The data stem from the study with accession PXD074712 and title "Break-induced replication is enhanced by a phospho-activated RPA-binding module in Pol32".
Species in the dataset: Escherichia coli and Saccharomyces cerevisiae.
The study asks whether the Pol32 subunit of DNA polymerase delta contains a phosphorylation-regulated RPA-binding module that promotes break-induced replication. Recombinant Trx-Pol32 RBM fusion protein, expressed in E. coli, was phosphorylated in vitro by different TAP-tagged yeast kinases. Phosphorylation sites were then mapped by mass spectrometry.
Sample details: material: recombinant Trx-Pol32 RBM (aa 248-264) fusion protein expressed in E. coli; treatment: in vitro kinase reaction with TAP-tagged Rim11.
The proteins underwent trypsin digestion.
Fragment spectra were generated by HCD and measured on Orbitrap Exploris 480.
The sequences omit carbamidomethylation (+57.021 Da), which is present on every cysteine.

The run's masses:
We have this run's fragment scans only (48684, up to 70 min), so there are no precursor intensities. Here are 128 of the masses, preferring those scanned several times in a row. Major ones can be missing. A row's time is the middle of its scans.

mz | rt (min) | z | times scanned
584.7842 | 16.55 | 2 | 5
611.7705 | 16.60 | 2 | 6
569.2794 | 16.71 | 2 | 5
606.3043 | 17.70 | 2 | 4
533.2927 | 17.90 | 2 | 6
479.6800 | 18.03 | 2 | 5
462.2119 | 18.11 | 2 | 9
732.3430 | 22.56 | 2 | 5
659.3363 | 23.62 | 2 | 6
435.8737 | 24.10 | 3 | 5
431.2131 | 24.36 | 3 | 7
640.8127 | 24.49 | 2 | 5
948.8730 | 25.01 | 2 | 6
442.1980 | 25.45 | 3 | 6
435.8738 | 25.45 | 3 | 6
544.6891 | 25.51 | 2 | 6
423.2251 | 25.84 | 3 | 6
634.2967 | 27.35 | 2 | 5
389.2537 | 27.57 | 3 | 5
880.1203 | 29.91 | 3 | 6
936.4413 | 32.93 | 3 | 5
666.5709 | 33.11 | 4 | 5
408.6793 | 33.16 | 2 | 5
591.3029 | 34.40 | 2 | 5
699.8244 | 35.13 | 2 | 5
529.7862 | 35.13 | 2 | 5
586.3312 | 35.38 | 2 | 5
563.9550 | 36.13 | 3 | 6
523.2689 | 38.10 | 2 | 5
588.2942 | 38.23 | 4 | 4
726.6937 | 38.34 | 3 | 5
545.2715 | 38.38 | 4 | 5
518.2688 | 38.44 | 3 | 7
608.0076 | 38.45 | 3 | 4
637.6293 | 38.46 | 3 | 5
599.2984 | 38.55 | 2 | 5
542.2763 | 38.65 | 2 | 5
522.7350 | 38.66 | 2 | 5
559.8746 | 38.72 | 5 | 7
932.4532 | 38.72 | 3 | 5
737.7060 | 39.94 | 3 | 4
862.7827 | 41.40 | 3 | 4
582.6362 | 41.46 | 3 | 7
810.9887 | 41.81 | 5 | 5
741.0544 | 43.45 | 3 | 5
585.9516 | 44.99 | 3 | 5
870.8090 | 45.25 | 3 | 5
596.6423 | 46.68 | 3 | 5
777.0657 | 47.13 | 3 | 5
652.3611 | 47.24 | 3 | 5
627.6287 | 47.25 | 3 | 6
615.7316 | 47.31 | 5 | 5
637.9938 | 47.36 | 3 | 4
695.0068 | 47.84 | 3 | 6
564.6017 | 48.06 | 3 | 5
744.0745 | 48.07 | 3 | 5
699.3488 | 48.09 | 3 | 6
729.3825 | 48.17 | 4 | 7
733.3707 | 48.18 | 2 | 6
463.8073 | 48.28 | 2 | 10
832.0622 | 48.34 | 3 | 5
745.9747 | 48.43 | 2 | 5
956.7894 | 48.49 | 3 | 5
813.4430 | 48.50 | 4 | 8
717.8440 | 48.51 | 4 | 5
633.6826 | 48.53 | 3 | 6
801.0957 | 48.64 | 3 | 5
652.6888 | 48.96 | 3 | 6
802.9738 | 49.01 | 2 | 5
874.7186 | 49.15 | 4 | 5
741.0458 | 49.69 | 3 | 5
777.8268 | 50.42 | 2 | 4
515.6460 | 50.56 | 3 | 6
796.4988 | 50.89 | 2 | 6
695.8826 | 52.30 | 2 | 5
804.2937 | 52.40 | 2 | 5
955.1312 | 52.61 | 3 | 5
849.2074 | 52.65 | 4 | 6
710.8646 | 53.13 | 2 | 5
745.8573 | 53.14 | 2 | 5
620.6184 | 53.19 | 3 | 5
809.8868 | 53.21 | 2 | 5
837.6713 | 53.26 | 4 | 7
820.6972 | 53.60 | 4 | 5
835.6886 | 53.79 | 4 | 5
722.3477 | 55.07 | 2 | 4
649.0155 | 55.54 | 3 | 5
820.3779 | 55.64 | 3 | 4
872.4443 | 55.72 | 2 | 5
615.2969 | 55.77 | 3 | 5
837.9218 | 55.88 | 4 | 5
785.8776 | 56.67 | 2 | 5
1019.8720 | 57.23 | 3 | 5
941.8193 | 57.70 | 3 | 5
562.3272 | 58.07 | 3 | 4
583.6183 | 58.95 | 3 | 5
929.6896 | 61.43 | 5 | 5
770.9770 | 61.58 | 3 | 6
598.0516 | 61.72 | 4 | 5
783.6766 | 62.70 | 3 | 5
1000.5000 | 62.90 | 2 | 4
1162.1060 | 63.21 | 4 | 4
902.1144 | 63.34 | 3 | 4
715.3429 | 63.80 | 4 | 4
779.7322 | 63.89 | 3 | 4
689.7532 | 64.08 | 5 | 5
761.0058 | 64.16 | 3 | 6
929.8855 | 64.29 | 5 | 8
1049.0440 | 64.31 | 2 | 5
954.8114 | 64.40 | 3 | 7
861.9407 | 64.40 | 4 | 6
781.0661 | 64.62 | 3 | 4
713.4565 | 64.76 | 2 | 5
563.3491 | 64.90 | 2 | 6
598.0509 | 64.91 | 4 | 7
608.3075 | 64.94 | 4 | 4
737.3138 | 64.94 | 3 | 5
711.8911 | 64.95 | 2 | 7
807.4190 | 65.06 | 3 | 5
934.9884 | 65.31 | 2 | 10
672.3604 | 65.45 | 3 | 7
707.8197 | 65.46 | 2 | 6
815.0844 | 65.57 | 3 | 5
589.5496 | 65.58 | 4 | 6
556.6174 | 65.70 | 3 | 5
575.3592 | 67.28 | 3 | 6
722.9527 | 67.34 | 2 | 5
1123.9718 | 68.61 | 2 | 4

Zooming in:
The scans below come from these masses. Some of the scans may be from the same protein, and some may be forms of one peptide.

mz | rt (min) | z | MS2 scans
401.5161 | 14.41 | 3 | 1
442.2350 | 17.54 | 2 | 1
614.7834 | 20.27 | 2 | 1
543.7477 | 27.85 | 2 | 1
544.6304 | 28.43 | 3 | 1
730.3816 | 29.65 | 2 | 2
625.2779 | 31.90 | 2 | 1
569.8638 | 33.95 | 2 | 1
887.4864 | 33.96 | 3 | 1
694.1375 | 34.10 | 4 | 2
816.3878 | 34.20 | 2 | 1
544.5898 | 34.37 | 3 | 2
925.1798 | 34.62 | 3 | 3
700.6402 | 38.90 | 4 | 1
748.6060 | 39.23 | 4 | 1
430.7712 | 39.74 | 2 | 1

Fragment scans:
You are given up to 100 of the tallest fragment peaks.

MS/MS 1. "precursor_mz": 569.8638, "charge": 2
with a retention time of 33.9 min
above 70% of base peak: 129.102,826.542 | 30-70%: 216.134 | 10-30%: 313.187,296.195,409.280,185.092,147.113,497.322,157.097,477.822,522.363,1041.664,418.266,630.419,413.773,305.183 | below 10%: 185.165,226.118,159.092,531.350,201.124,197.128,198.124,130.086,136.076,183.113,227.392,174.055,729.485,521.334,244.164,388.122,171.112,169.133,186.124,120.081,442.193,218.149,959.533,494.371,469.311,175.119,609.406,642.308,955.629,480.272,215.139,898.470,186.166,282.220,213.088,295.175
Plausible peptides:
* PSKPVVILSAK [99%]
Protein: Peptidyl-prolyl cis-trans isomerase A (ppiA, P0AFL5)
Ions assigned: y1-H2O 129.102; y8 826.542; int(SK) 216.134; b3 313.187; int(PVV) 296.195; int(PVVI) 409.280; b2 185.092; y1 147.113; a2 157.097; y9^2 477.822; int(PVVIL) 522.363; y10 1041.664; y4 418.266; y6 630.419; y8^2 413.773; y3 305.183; y5 531.350; y2-NH3 201.124; int(PV) 197.128; int(SK-H2O) 198.124; y1-NH3 130.086; y7 729.485; y10^2 521.334; int(PV-CO) 169.133; y2 218.149; y9-NH3^2 469.311; b3-H2O 295.175

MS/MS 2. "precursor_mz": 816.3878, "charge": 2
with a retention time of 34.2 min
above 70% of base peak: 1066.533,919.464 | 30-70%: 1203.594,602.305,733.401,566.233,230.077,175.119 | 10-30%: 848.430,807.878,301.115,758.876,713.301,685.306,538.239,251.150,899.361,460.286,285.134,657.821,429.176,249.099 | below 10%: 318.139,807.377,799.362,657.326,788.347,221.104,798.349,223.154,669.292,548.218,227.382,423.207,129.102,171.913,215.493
Plausible peptides:
* DGGAQHFADCITAIR [90%]
Protein: Lipoyl synthase (lipA, P60718)
Ions assigned: y9 1066.533; y8 919.464; y10 1203.594; y10^2 602.305; y6 733.401; b6 566.233; b3 230.077; y1 175.119; y7 848.430; prec-NH3^2 807.878; b4 301.115; y14^2 758.876; b7 713.301; a7 685.306; a6 538.239; b9 899.361; y4 460.286; int(HF) 285.134; y11-NH3^2 657.821; b5 429.176; prec-H2O^2 807.377; y11-H2O^2 657.326; b6-H2O 548.218

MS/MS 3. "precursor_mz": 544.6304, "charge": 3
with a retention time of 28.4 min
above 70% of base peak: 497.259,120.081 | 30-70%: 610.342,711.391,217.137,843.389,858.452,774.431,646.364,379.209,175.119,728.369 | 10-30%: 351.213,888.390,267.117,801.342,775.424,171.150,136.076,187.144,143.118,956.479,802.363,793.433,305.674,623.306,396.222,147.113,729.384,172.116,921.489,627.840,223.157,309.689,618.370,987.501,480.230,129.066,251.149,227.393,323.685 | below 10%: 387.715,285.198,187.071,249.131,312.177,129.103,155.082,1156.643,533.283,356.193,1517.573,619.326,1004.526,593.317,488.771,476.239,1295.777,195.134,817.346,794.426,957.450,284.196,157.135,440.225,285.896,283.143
Plausible peptides:
* GALHPGLQFTLGQHR [99%]
Protein: PTS system glucitol/sorbitol-specific EIIA component (srlB, Q8X857)
Ions assigned: y4 497.259; imm. F 120.081; y5 610.342; y6 711.391; y7 858.452; b8 774.431; b7 646.364; b4 379.209; y1 175.119; a4 351.213; y5^2 305.674; int(PGLQ) 396.222; b14^2 729.384; b9 921.489; int(LH-CO) 223.157; a7 618.370; y4-NH3 480.230; b2 129.066; int(LH) 251.149; b7^2 323.685; b8^2 387.715; y4^2 249.131; y2 312.177; int(PG) 155.082; y10 1156.643; b6 533.283; y6^2 356.193; b10-H2O 1004.526; y5-NH3 593.317

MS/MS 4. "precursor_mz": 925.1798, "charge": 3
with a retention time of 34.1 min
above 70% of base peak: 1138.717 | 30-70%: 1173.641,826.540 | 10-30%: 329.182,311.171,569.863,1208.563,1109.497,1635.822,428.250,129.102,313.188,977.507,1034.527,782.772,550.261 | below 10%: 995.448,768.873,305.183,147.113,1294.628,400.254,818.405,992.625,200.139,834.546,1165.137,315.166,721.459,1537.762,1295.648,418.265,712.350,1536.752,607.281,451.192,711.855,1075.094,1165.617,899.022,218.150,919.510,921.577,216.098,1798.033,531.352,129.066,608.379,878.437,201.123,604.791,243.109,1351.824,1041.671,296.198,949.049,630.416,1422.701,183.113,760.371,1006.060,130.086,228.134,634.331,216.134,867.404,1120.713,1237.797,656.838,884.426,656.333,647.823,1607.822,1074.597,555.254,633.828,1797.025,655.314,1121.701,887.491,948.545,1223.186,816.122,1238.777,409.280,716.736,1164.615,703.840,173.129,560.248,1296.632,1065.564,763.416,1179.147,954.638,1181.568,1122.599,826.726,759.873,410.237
Compared with scan 1, the neutral mass is about 1634.80 Da heavier. Shared peaks include scan 1's y1, y2, y3, y4, y5, y6, y8 and y10.
Plausible peptides:
* ISQVPTHDVGPYQNVPSKPVVILSAK [99%]
Protein: Peptidyl-prolyl cis-trans isomerase A (ppiA, P0AFL5)
Ions assigned: y11 1138.717; y22^2 1173.641; y8 826.540; b3 329.182; b3-H2O 311.171; y11^2 569.863; b15 1635.822; b4 428.250; y1-H2O 129.102; int(PSK) 313.188; b9 977.507; b10 1034.527; int(PTHDV) 550.261; b14^2 768.873; y3 305.183; y1 147.113; b12 1294.628; y4-H2O 400.254; b15^2 818.405; y2-H2O 200.139; y22-NH3^2 1165.137; int(SQV) 315.166; b14 isotope 1537.762; y4 418.265; b13^2 isotope 712.350; b14 1536.752; int(PTHDVG) 607.281; int(PTHD) 451.192; b13^2 711.855; y20^2 isotope 1075.094; y17^2 899.022; y2 218.150; prec-NH3^3 919.510; int(SQ) 216.098; y17 isotope 1798.033; y5 531.352; int(PSKPVV) 608.379; b8 878.437; b2 201.123; int(QN) 243.109; y13 1351.824; y10 1041.671; int(PVV) 296.198; y18^2 isotope 949.049; y6 630.416; b13 1422.701; b2-H2O 183.113; b14-NH3^2 760.371; y19^2 1006.060; y1-NH3 130.086; int(QV) 228.134; int(SK) 216.134; y11-H2O 1120.713; y12 1237.797; b12^2 647.823; a15 1607.822; y20^2 1074.597; y17 1797.025; y11-NH3 1121.701; y25^3 887.491; y18^2 948.545; y23^2 1223.186; int(PVVI) 409.280; a2 173.129; b7 763.416; y9 954.638; b14-H2O^2 759.873; b4-H2O 410.237

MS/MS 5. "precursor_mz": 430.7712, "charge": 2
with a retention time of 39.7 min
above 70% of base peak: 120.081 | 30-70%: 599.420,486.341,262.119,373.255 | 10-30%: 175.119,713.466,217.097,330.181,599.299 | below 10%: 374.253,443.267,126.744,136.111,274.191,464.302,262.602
Plausible peptides:
* FNLLVVR [99%]
Protein: ECF RNA polymerase sigma-E factor (rpoE, P0AGB8)
Ions assigned: imm. F 120.081; y5 599.420; y4 486.341; b2 262.119; y3 373.255; y1 175.119; y6 713.466; y2 274.191

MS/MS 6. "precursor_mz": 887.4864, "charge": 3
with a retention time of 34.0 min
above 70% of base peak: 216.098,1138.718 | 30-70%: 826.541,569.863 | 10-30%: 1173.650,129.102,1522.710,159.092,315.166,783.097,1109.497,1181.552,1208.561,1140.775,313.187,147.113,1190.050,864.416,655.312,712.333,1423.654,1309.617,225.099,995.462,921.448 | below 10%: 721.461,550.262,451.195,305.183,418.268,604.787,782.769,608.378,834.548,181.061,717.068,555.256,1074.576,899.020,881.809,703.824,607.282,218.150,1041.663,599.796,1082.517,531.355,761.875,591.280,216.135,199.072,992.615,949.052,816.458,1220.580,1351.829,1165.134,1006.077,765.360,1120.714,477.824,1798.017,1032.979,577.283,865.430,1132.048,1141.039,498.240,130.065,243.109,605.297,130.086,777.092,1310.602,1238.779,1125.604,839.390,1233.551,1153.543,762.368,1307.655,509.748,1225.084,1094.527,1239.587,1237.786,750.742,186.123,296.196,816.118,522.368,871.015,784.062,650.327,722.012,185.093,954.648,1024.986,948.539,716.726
Against scan 4, the neutral mass is about 113.08 Da lighter. Recurring here: scan 4's y11^2, y12, y13, y17^2, y18^2, y19^2, y20^2 and y22^2. Shifted by that mass: scan 4's b3 to 216.098 (b2 here), b4 to 315.166 (b3 here), b7 to 650.327 (b6 here), b8 to 765.360 (b7 here), b9 to 864.416 (b8 here).
Plausible peptides:
* SQVPTHDVGPYQNVPSKPVVILSAK [99%]
Protein: Peptidyl-prolyl cis-trans isomerase A (ppiA, P0AFL5)
Ions assigned: b2 216.098; y11 1138.718; y8 826.541; y11^2 569.863; y22^2 1173.650; y1-H2O 129.102; b14 1522.710; b3 315.166; y22^3 isotope 783.097; b11 1181.552; int(PSK) 313.187; y1 147.113; b8 864.416; b12^2 655.312; b13^2 712.333; b13 1423.654; b12 1309.617; b9 921.448; int(PTHDV) 550.262; int(PTHD) 451.195; y3 305.183; y4 418.268; y22^3 782.769; int(PSKPVV) 608.378; y20^2 1074.576; y17^2 899.020; prec-NH3^3 881.809; b13-NH3^2 703.824; int(PTHDVG) 607.282; y2 218.150; y10 1041.663; y5 531.355; b14^2 761.875; b11^2 591.280; int(SK) 216.135; b2-NH3 199.072; y13 1351.829; y22-NH3^2 1165.134; y19^2 1006.077; b7 765.360; y11-H2O 1120.714; y9^2 477.824; int(QN) 243.109; y1-NH3 130.086; y12 isotope 1238.779; b10^2 509.748; y12 1237.786; int(PVV) 296.196; int(PVVIL) 522.368; b6 650.327; int(PS) 185.093; y9 954.648; y18^2 948.539

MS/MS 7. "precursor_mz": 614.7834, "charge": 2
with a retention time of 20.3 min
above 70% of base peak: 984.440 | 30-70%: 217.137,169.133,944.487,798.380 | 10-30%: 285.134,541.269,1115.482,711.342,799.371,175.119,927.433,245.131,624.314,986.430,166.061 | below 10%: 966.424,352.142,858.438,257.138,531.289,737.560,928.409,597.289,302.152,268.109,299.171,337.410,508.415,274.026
Plausible peptides:
* LMGESSGQTYR [99%]
Protein: Ribonuclease R (rnr, P21499)
Ions assigned: y9 984.440; a2 217.137; y7 798.380; y10 1115.482; y6 711.342; y1 175.119; y8 927.433; b2 245.131; y5 624.314; y9-H2O 966.424; b3 302.152

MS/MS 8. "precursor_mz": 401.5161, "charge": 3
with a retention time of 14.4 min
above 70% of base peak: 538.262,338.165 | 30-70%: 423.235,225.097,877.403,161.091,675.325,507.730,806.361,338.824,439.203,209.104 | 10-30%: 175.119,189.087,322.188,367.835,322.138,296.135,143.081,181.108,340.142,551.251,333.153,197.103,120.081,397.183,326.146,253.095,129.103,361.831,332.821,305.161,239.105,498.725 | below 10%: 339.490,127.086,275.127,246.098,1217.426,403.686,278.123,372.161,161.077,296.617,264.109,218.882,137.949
Plausible peptides:
* TSHAMHDTFR [99%]
Protein: Lipid-A-disaccharide synthase (lpxB, Q8X8X7)
Ions assigned: y4 538.262; y5^2 338.165; y3 423.235; int(SH) 225.097; y7 877.403; a2 161.091; y5 675.325; y8^2 507.730; y6 806.361; y8^3 338.824; y7^2 439.203; int(HA) 209.104; y1 175.119; b2 189.087; y2 322.188; y9^3 367.835; int(SHA) 296.135; int(HA-CO) 181.108; int(HAM) 340.142; y9^2 551.251; int(SH-CO) 197.103; imm. F 120.081; b4 397.183; b3 326.146; int(HD) 253.095; y2-NH3 305.161; y8-H2O^2 498.725; y6^2 403.686; int(SHA-H2O) 278.123

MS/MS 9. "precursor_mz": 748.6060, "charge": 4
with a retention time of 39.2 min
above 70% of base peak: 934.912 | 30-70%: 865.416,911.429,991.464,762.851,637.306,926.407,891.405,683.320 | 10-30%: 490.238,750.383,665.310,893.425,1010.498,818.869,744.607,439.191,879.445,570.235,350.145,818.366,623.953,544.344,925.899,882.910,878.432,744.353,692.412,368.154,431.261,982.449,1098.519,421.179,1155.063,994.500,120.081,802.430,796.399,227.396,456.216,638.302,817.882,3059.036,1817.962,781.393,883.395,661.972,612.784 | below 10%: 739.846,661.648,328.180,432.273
Plausible peptides:
* ETHAMLLDVLSEQHEQHQDLFNSNR [99%]
Protein: Chromosome partition protein MukB (mukB, Q8XDG0)
Ions assigned: y15^2 934.912; y7 865.416; b8 911.429; y16^2 991.464; y12^2 762.851; y5 637.306; y15-NH3^2 926.407; y14^2 891.405; b6 683.320; y4 490.238; y6 750.383; b6-H2O 665.310; b8-H2O 893.425; b9 1010.498; y13-NH3^2 isotope 818.869; prec-NH3^4 isotope 744.607; b4 439.191; b5 570.235; b3-H2O 350.145; y13-NH3^2 818.366; y15-H2O^2 925.899; prec-NH3^4 744.353; b3 368.154; y16-H2O^2 982.449; y18^2 1098.519; b4-H2O 421.179; y19^2 1155.063; imm. F 120.081; b7 796.399; b8^2 456.216; y13-H2O^2 817.882

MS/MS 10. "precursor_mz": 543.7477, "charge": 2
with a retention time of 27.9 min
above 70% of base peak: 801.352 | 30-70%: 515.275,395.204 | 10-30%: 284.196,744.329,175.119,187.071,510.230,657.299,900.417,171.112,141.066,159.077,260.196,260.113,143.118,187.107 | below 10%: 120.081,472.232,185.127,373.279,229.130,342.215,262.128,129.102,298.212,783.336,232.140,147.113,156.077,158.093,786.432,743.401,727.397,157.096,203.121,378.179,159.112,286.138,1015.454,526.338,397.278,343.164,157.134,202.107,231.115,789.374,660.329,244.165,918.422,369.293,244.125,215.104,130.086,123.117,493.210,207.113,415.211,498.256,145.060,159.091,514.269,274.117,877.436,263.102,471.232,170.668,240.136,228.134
Plausible peptides:
* ADVGSFDYGR [99%]
Protein: Outer membrane porin F (ompF, P02931)
Ions assigned: y7 801.352; y3 395.204; y6 744.329; y1 175.119; b2 187.071; y4 510.230; y5 657.299; y8 900.417; a2 159.077; int(DV-CO) 187.107; imm. F 120.081; int(VG-CO) 129.102; y7-H2O 783.336; y2 232.140; y1-NH3 158.093; int(VG) 157.096; y3-NH3 378.179; b3 286.138; y9 1015.454; b4 343.164; int(DV) 215.104; int(GS) 145.060; int(FD) 263.102

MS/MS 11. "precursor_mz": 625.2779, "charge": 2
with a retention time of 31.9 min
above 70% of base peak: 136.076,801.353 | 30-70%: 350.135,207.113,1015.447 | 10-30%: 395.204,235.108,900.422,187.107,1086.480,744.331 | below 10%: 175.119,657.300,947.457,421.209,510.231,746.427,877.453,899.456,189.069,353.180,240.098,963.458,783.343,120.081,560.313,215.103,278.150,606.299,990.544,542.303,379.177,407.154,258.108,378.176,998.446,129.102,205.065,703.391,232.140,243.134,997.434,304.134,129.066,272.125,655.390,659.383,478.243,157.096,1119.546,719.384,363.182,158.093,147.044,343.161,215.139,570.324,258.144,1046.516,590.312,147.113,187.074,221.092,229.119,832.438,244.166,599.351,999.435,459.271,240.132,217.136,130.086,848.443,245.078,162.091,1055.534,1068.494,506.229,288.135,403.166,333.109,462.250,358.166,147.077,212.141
Against scan 10, the neutral mass is about 163.06 Da heavier. Recurring here: that scan's y2, y3, y4, y5, y6, y7, y8 and y9. Shifted by that mass: that scan's b2 to 350.135 (b3 here), b4 to 506.229 (b5 here).
Plausible peptides:
* YADVGSFDYGR [99%]
Protein: Outer membrane porin F (ompF, P02931)
Ions assigned: imm. Y 136.076; y7 801.353; b3 350.135; a2 207.113; y9 1015.447; y3 395.204; b2 235.108; y8 900.422; int(DV-CO) 187.107; y10 1086.480; y6 744.331; y1 175.119; y5 657.300; y4 510.231; y7-H2O 783.343; imm. F 120.081; int(DV) 215.103; int(GSFD) 407.154; y3-NH3 378.176; y9-H2O isotope 998.446; int(VG-CO) 129.102; y2 232.140; y9-H2O 997.434; int(DVG) 272.125; int(VG) 157.096; y1-NH3 158.093; int(ADVG) 343.161; int(YG) 221.092; b5 506.229

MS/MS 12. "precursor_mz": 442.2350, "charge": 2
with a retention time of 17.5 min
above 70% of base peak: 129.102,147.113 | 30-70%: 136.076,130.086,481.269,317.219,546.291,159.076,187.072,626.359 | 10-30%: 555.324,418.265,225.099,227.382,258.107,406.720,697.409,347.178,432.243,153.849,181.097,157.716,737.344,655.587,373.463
Plausible peptides:
* ADAAHSALK [99%]
Protein: Uncharacterized protein YiaF (yiaF, P0ADK2)
Ions assigned: y1-H2O 129.102; y1 147.113; y1-NH3 130.086; a2 159.076; b2 187.072; y6 626.359; y5 555.324; y4 418.265; int(HS) 225.099; b3 258.107; y8^2 406.720; y7 697.409; b8 737.344

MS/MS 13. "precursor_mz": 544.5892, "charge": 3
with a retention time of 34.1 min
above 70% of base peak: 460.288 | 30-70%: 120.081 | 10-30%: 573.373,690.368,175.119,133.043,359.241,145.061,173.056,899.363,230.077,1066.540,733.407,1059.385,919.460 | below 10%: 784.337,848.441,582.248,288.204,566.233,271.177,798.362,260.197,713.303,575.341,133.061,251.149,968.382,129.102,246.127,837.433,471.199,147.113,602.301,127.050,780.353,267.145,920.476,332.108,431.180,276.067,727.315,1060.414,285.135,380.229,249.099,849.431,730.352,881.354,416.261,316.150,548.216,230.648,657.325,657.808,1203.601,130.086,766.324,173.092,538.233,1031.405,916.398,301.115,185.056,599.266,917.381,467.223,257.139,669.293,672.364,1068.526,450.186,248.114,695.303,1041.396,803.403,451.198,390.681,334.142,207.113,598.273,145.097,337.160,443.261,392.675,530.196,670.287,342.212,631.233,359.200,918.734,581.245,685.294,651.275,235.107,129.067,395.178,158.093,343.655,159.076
The same neutral mass as scan 2, at another charge and at about the same time. Shared peaks include that scan's y1, y4, y6, y7, y8, y9, y10 and y10^2.
Plausible peptides:
* DGGAQHFADCITAIR [99%]
Protein: Lipoyl synthase (lipA, P60718)
Ions assigned: y4 460.288; imm. F 120.081; y5 573.373; y1 175.119; imm. C(cam) 133.043; y3 359.241; a2 145.061; b2 173.056; b9 899.363; b3 230.077; y9 1066.540; y6 733.407; b10 1059.385; y8 919.460; b8 784.337; y7 848.441; y2 288.204; b6 566.233; y2-NH3 271.177; b7 713.303; int(HFAD) 471.199; y10^2 602.301; int(DC) 276.067; int(HF) 285.135; y13^2 730.352; b9-H2O 881.354; b6-H2O 548.216; y4^2 230.648; y11-H2O^2 657.325; y11-NH3^2 657.808; y10 1203.601; b8-H2O 766.324; int(TA) 173.092; a6 538.233; a10 1031.405; b4 301.115; int(HF-CO) 257.139; b9^2 450.186; b10-H2O 1041.396; int(FAD) 334.142; int(TA-CO) 145.097; int(AQH) 337.160; y4-NH3 443.261; b8^2 392.675; b10^2 530.196; y3-NH3 342.212; int(GA) 129.067; y1-NH3 158.093

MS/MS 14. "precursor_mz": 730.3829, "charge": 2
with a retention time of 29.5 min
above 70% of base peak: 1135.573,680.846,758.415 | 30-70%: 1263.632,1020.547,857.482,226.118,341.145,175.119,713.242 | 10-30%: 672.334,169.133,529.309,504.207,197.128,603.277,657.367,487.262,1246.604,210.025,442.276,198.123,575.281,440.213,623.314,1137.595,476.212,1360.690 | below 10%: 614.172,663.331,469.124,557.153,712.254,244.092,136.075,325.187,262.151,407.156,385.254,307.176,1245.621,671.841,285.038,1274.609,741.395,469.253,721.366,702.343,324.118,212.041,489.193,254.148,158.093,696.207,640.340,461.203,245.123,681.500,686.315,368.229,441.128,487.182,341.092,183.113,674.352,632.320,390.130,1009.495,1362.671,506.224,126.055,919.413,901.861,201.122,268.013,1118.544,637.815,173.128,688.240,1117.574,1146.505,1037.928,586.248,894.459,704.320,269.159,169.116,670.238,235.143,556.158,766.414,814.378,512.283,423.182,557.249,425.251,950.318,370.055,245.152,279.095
Plausible peptides:
* VPQDYVTQSGPLR [99%]
Protein: Uncharacterized protein YiaF (yiaF, P0ADK2)
Ions assigned: y10 1135.573; y12^2 680.846; y7 758.415; y11 1263.632; y9 1020.547; y8 857.482; int(PQ) 226.118; int(PQD) 341.145; y1 175.119; y12-NH3^2 672.334; a2 169.133; y5 529.309; int(PQDY) 504.207; b2 197.128; b5 603.277; y6 657.367; y11-NH3 1246.604; y4 442.276; int(PQ-CO) 198.123; a5 575.281; b4 440.213; y11-H2O^2 623.314; y12 1360.690; int(QD) 244.092; imm. Y 136.075; b3 325.187; int(QDY) 407.156; y3 385.254; b3-H2O 307.176; y11-H2O 1245.621; y12-H2O^2 671.841; y7-NH3 741.395; b6 702.343; y1-NH3 158.093; y6-NH3 640.340; y3-NH3 368.229; int(VT-H2O) 183.113; a6 674.352; y11^2 632.320; int(QDYV) 506.224; int(VT) 201.122; y10-NH3 1118.544; int(VT-CO) 173.128; b5-NH3 586.248; int(PQDYVT) 704.320; y5-NH3 512.283; y4-NH3 425.251; int(DY) 279.095

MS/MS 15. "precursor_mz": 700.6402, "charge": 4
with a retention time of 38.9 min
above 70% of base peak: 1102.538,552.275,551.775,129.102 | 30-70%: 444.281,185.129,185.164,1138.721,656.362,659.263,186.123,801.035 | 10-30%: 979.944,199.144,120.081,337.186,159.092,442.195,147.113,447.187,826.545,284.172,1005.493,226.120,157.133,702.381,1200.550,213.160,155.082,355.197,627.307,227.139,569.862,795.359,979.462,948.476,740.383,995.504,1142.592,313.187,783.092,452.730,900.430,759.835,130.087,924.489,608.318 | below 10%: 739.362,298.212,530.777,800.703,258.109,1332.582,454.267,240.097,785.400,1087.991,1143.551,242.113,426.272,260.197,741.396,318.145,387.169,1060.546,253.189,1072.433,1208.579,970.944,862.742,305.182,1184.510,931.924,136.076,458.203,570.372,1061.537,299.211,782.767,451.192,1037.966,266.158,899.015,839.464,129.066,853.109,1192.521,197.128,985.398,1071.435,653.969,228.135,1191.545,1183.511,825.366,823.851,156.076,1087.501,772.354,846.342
Plausible peptides:
* (+26)-ISQVPTHDVGPYQNVPSKPVVILSAK [30%]
Protein: Peptidyl-prolyl cis-trans isomerase A (ppiA, P0AFL5), if the peptide is right
Ions assigned: y1-H2O 129.102; y11 1138.721; a2 199.144; b3-H2O 337.186; y1 147.113; y8 826.545; b3 355.197; b2 227.139; y11^2 569.862; b8^2 452.730; y1-NH3 130.087; b10^2 530.777; b4 454.267; a4 426.272; b10 1060.546; y3 305.182; imm. Y 136.076; y22^3 782.767; y17^2 899.015

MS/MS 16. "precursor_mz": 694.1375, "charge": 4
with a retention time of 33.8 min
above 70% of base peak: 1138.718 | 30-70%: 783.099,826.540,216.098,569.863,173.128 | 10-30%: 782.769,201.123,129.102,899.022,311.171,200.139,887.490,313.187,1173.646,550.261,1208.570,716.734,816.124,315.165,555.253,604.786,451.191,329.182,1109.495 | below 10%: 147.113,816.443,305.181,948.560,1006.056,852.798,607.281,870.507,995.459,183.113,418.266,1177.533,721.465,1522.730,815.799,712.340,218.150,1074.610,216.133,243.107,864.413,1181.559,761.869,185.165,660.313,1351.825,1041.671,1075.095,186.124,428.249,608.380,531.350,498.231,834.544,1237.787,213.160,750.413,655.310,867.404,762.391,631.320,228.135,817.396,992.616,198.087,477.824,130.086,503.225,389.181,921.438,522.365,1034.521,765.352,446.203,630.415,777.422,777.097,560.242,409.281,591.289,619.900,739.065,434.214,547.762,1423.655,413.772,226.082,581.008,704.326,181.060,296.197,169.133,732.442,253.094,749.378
The same neutral mass as scan 4, in a different charge state and at about the same time. Recurring here: that scan's y11^2, y12, y13, y17^2, y18^2, y19^2, y22^2 and y25^3.
Plausible peptides:
* ISQVPTHDVGPYQNVPSKPVVILSAK [99%]
Protein: Peptidyl-prolyl cis-trans isomerase A (ppiA, P0AFL5)
Ions assigned: y11 1138.718; y22^3 isotope 783.099; y8 826.540; int(SQ) 216.098; y11^2 569.863; a2 173.128; y22^3 782.769; b2 201.123; y1-H2O 129.102; y17^2 899.022; b3-H2O 311.171; y2-H2O 200.139; y25^3 887.490; int(PSK) 313.187; y22^2 1173.646; int(PTHDV) 550.261; y20^3 716.734; int(SQV) 315.165; int(PTHD) 451.191; b3 329.182; y1 147.113; y3 305.181; y18^2 948.560; y19^2 1006.056; b24^3 852.798; int(PTHDVG) 607.281; y16^2 870.507; b2-H2O 183.113; y4 418.266; y23^3 815.799; y2 218.150; int(SK) 216.133; int(QN) 243.107; int(VI-CO) 185.165; y13 1351.825; y10 1041.671; b4 428.249; int(PSKPVV) 608.380; y5 531.350; y12 1237.787; int(VI) 213.160; y21^3 750.413; int(QV) 228.135; int(SQ-H2O) 198.087; y9^2 477.824; y1-NH3 130.086; int(PYQN) 503.225; int(PYQ) 389.181; int(PVVIL) 522.365; b10 1034.521; int(GPYQ) 446.203; y6 630.415; int(PVVI) 409.281; y8^2 413.772; int(PVV) 296.197; int(HD) 253.094

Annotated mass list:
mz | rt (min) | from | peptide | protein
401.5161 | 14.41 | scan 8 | TSHAMHDTFR | lpxB
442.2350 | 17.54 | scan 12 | ADAAHSALK | yiaF
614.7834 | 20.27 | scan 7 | LMGESSGQTYR | rnr
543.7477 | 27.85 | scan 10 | ADVGSFDYGR | ompF
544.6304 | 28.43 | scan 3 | GALHPGLQFTLGQHR | srlB
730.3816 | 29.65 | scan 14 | VPQDYVTQSGPLR | yiaF
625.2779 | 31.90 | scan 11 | YADVGSFDYGR | ompF
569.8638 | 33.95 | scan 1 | PSKPVVILSAK | ppiA
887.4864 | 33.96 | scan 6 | SQVPTHDVGPYQNVPSKPVVILSAK | ppiA
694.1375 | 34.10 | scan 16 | ISQVPTHDVGPYQNVPSKPVVILSAK | ppiA
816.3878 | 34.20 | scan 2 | DGGAQHFADCITAIR | lipA
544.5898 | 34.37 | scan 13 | DGGAQHFADCITAIR | lipA
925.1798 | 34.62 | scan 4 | ISQVPTHDVGPYQNVPSKPVVILSAK | ppiA
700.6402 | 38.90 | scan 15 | (+26)-ISQVPTHDVGPYQNVPSKPVVILSAK (only a guess) | ppiA, if the peptide is right
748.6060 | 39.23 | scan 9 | ETHAMLLDVLSEQHEQHQDLFNSNR | mukB
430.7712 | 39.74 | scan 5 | FNLLVVR | rpoE

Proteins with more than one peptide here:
- Scans 1, 4, 6 and 16: 3 peptides of Peptidyl-prolyl cis-trans isomerase A (ppiA, P0AFL5). These scans cover residues 162-187 of its 190 residues. Scan 15 may belong here too.
- Scans 10 and 11: 2 peptides of Outer membrane porin F (ompF, P02931). These scans cover residues 112-122 of its 362 residues.
- Scans 12 and 14: 2 peptides of Uncharacterized protein YiaF (yiaF, P0ADK2). These scans cover residues 100-112 and 132-140 of its 236 residues.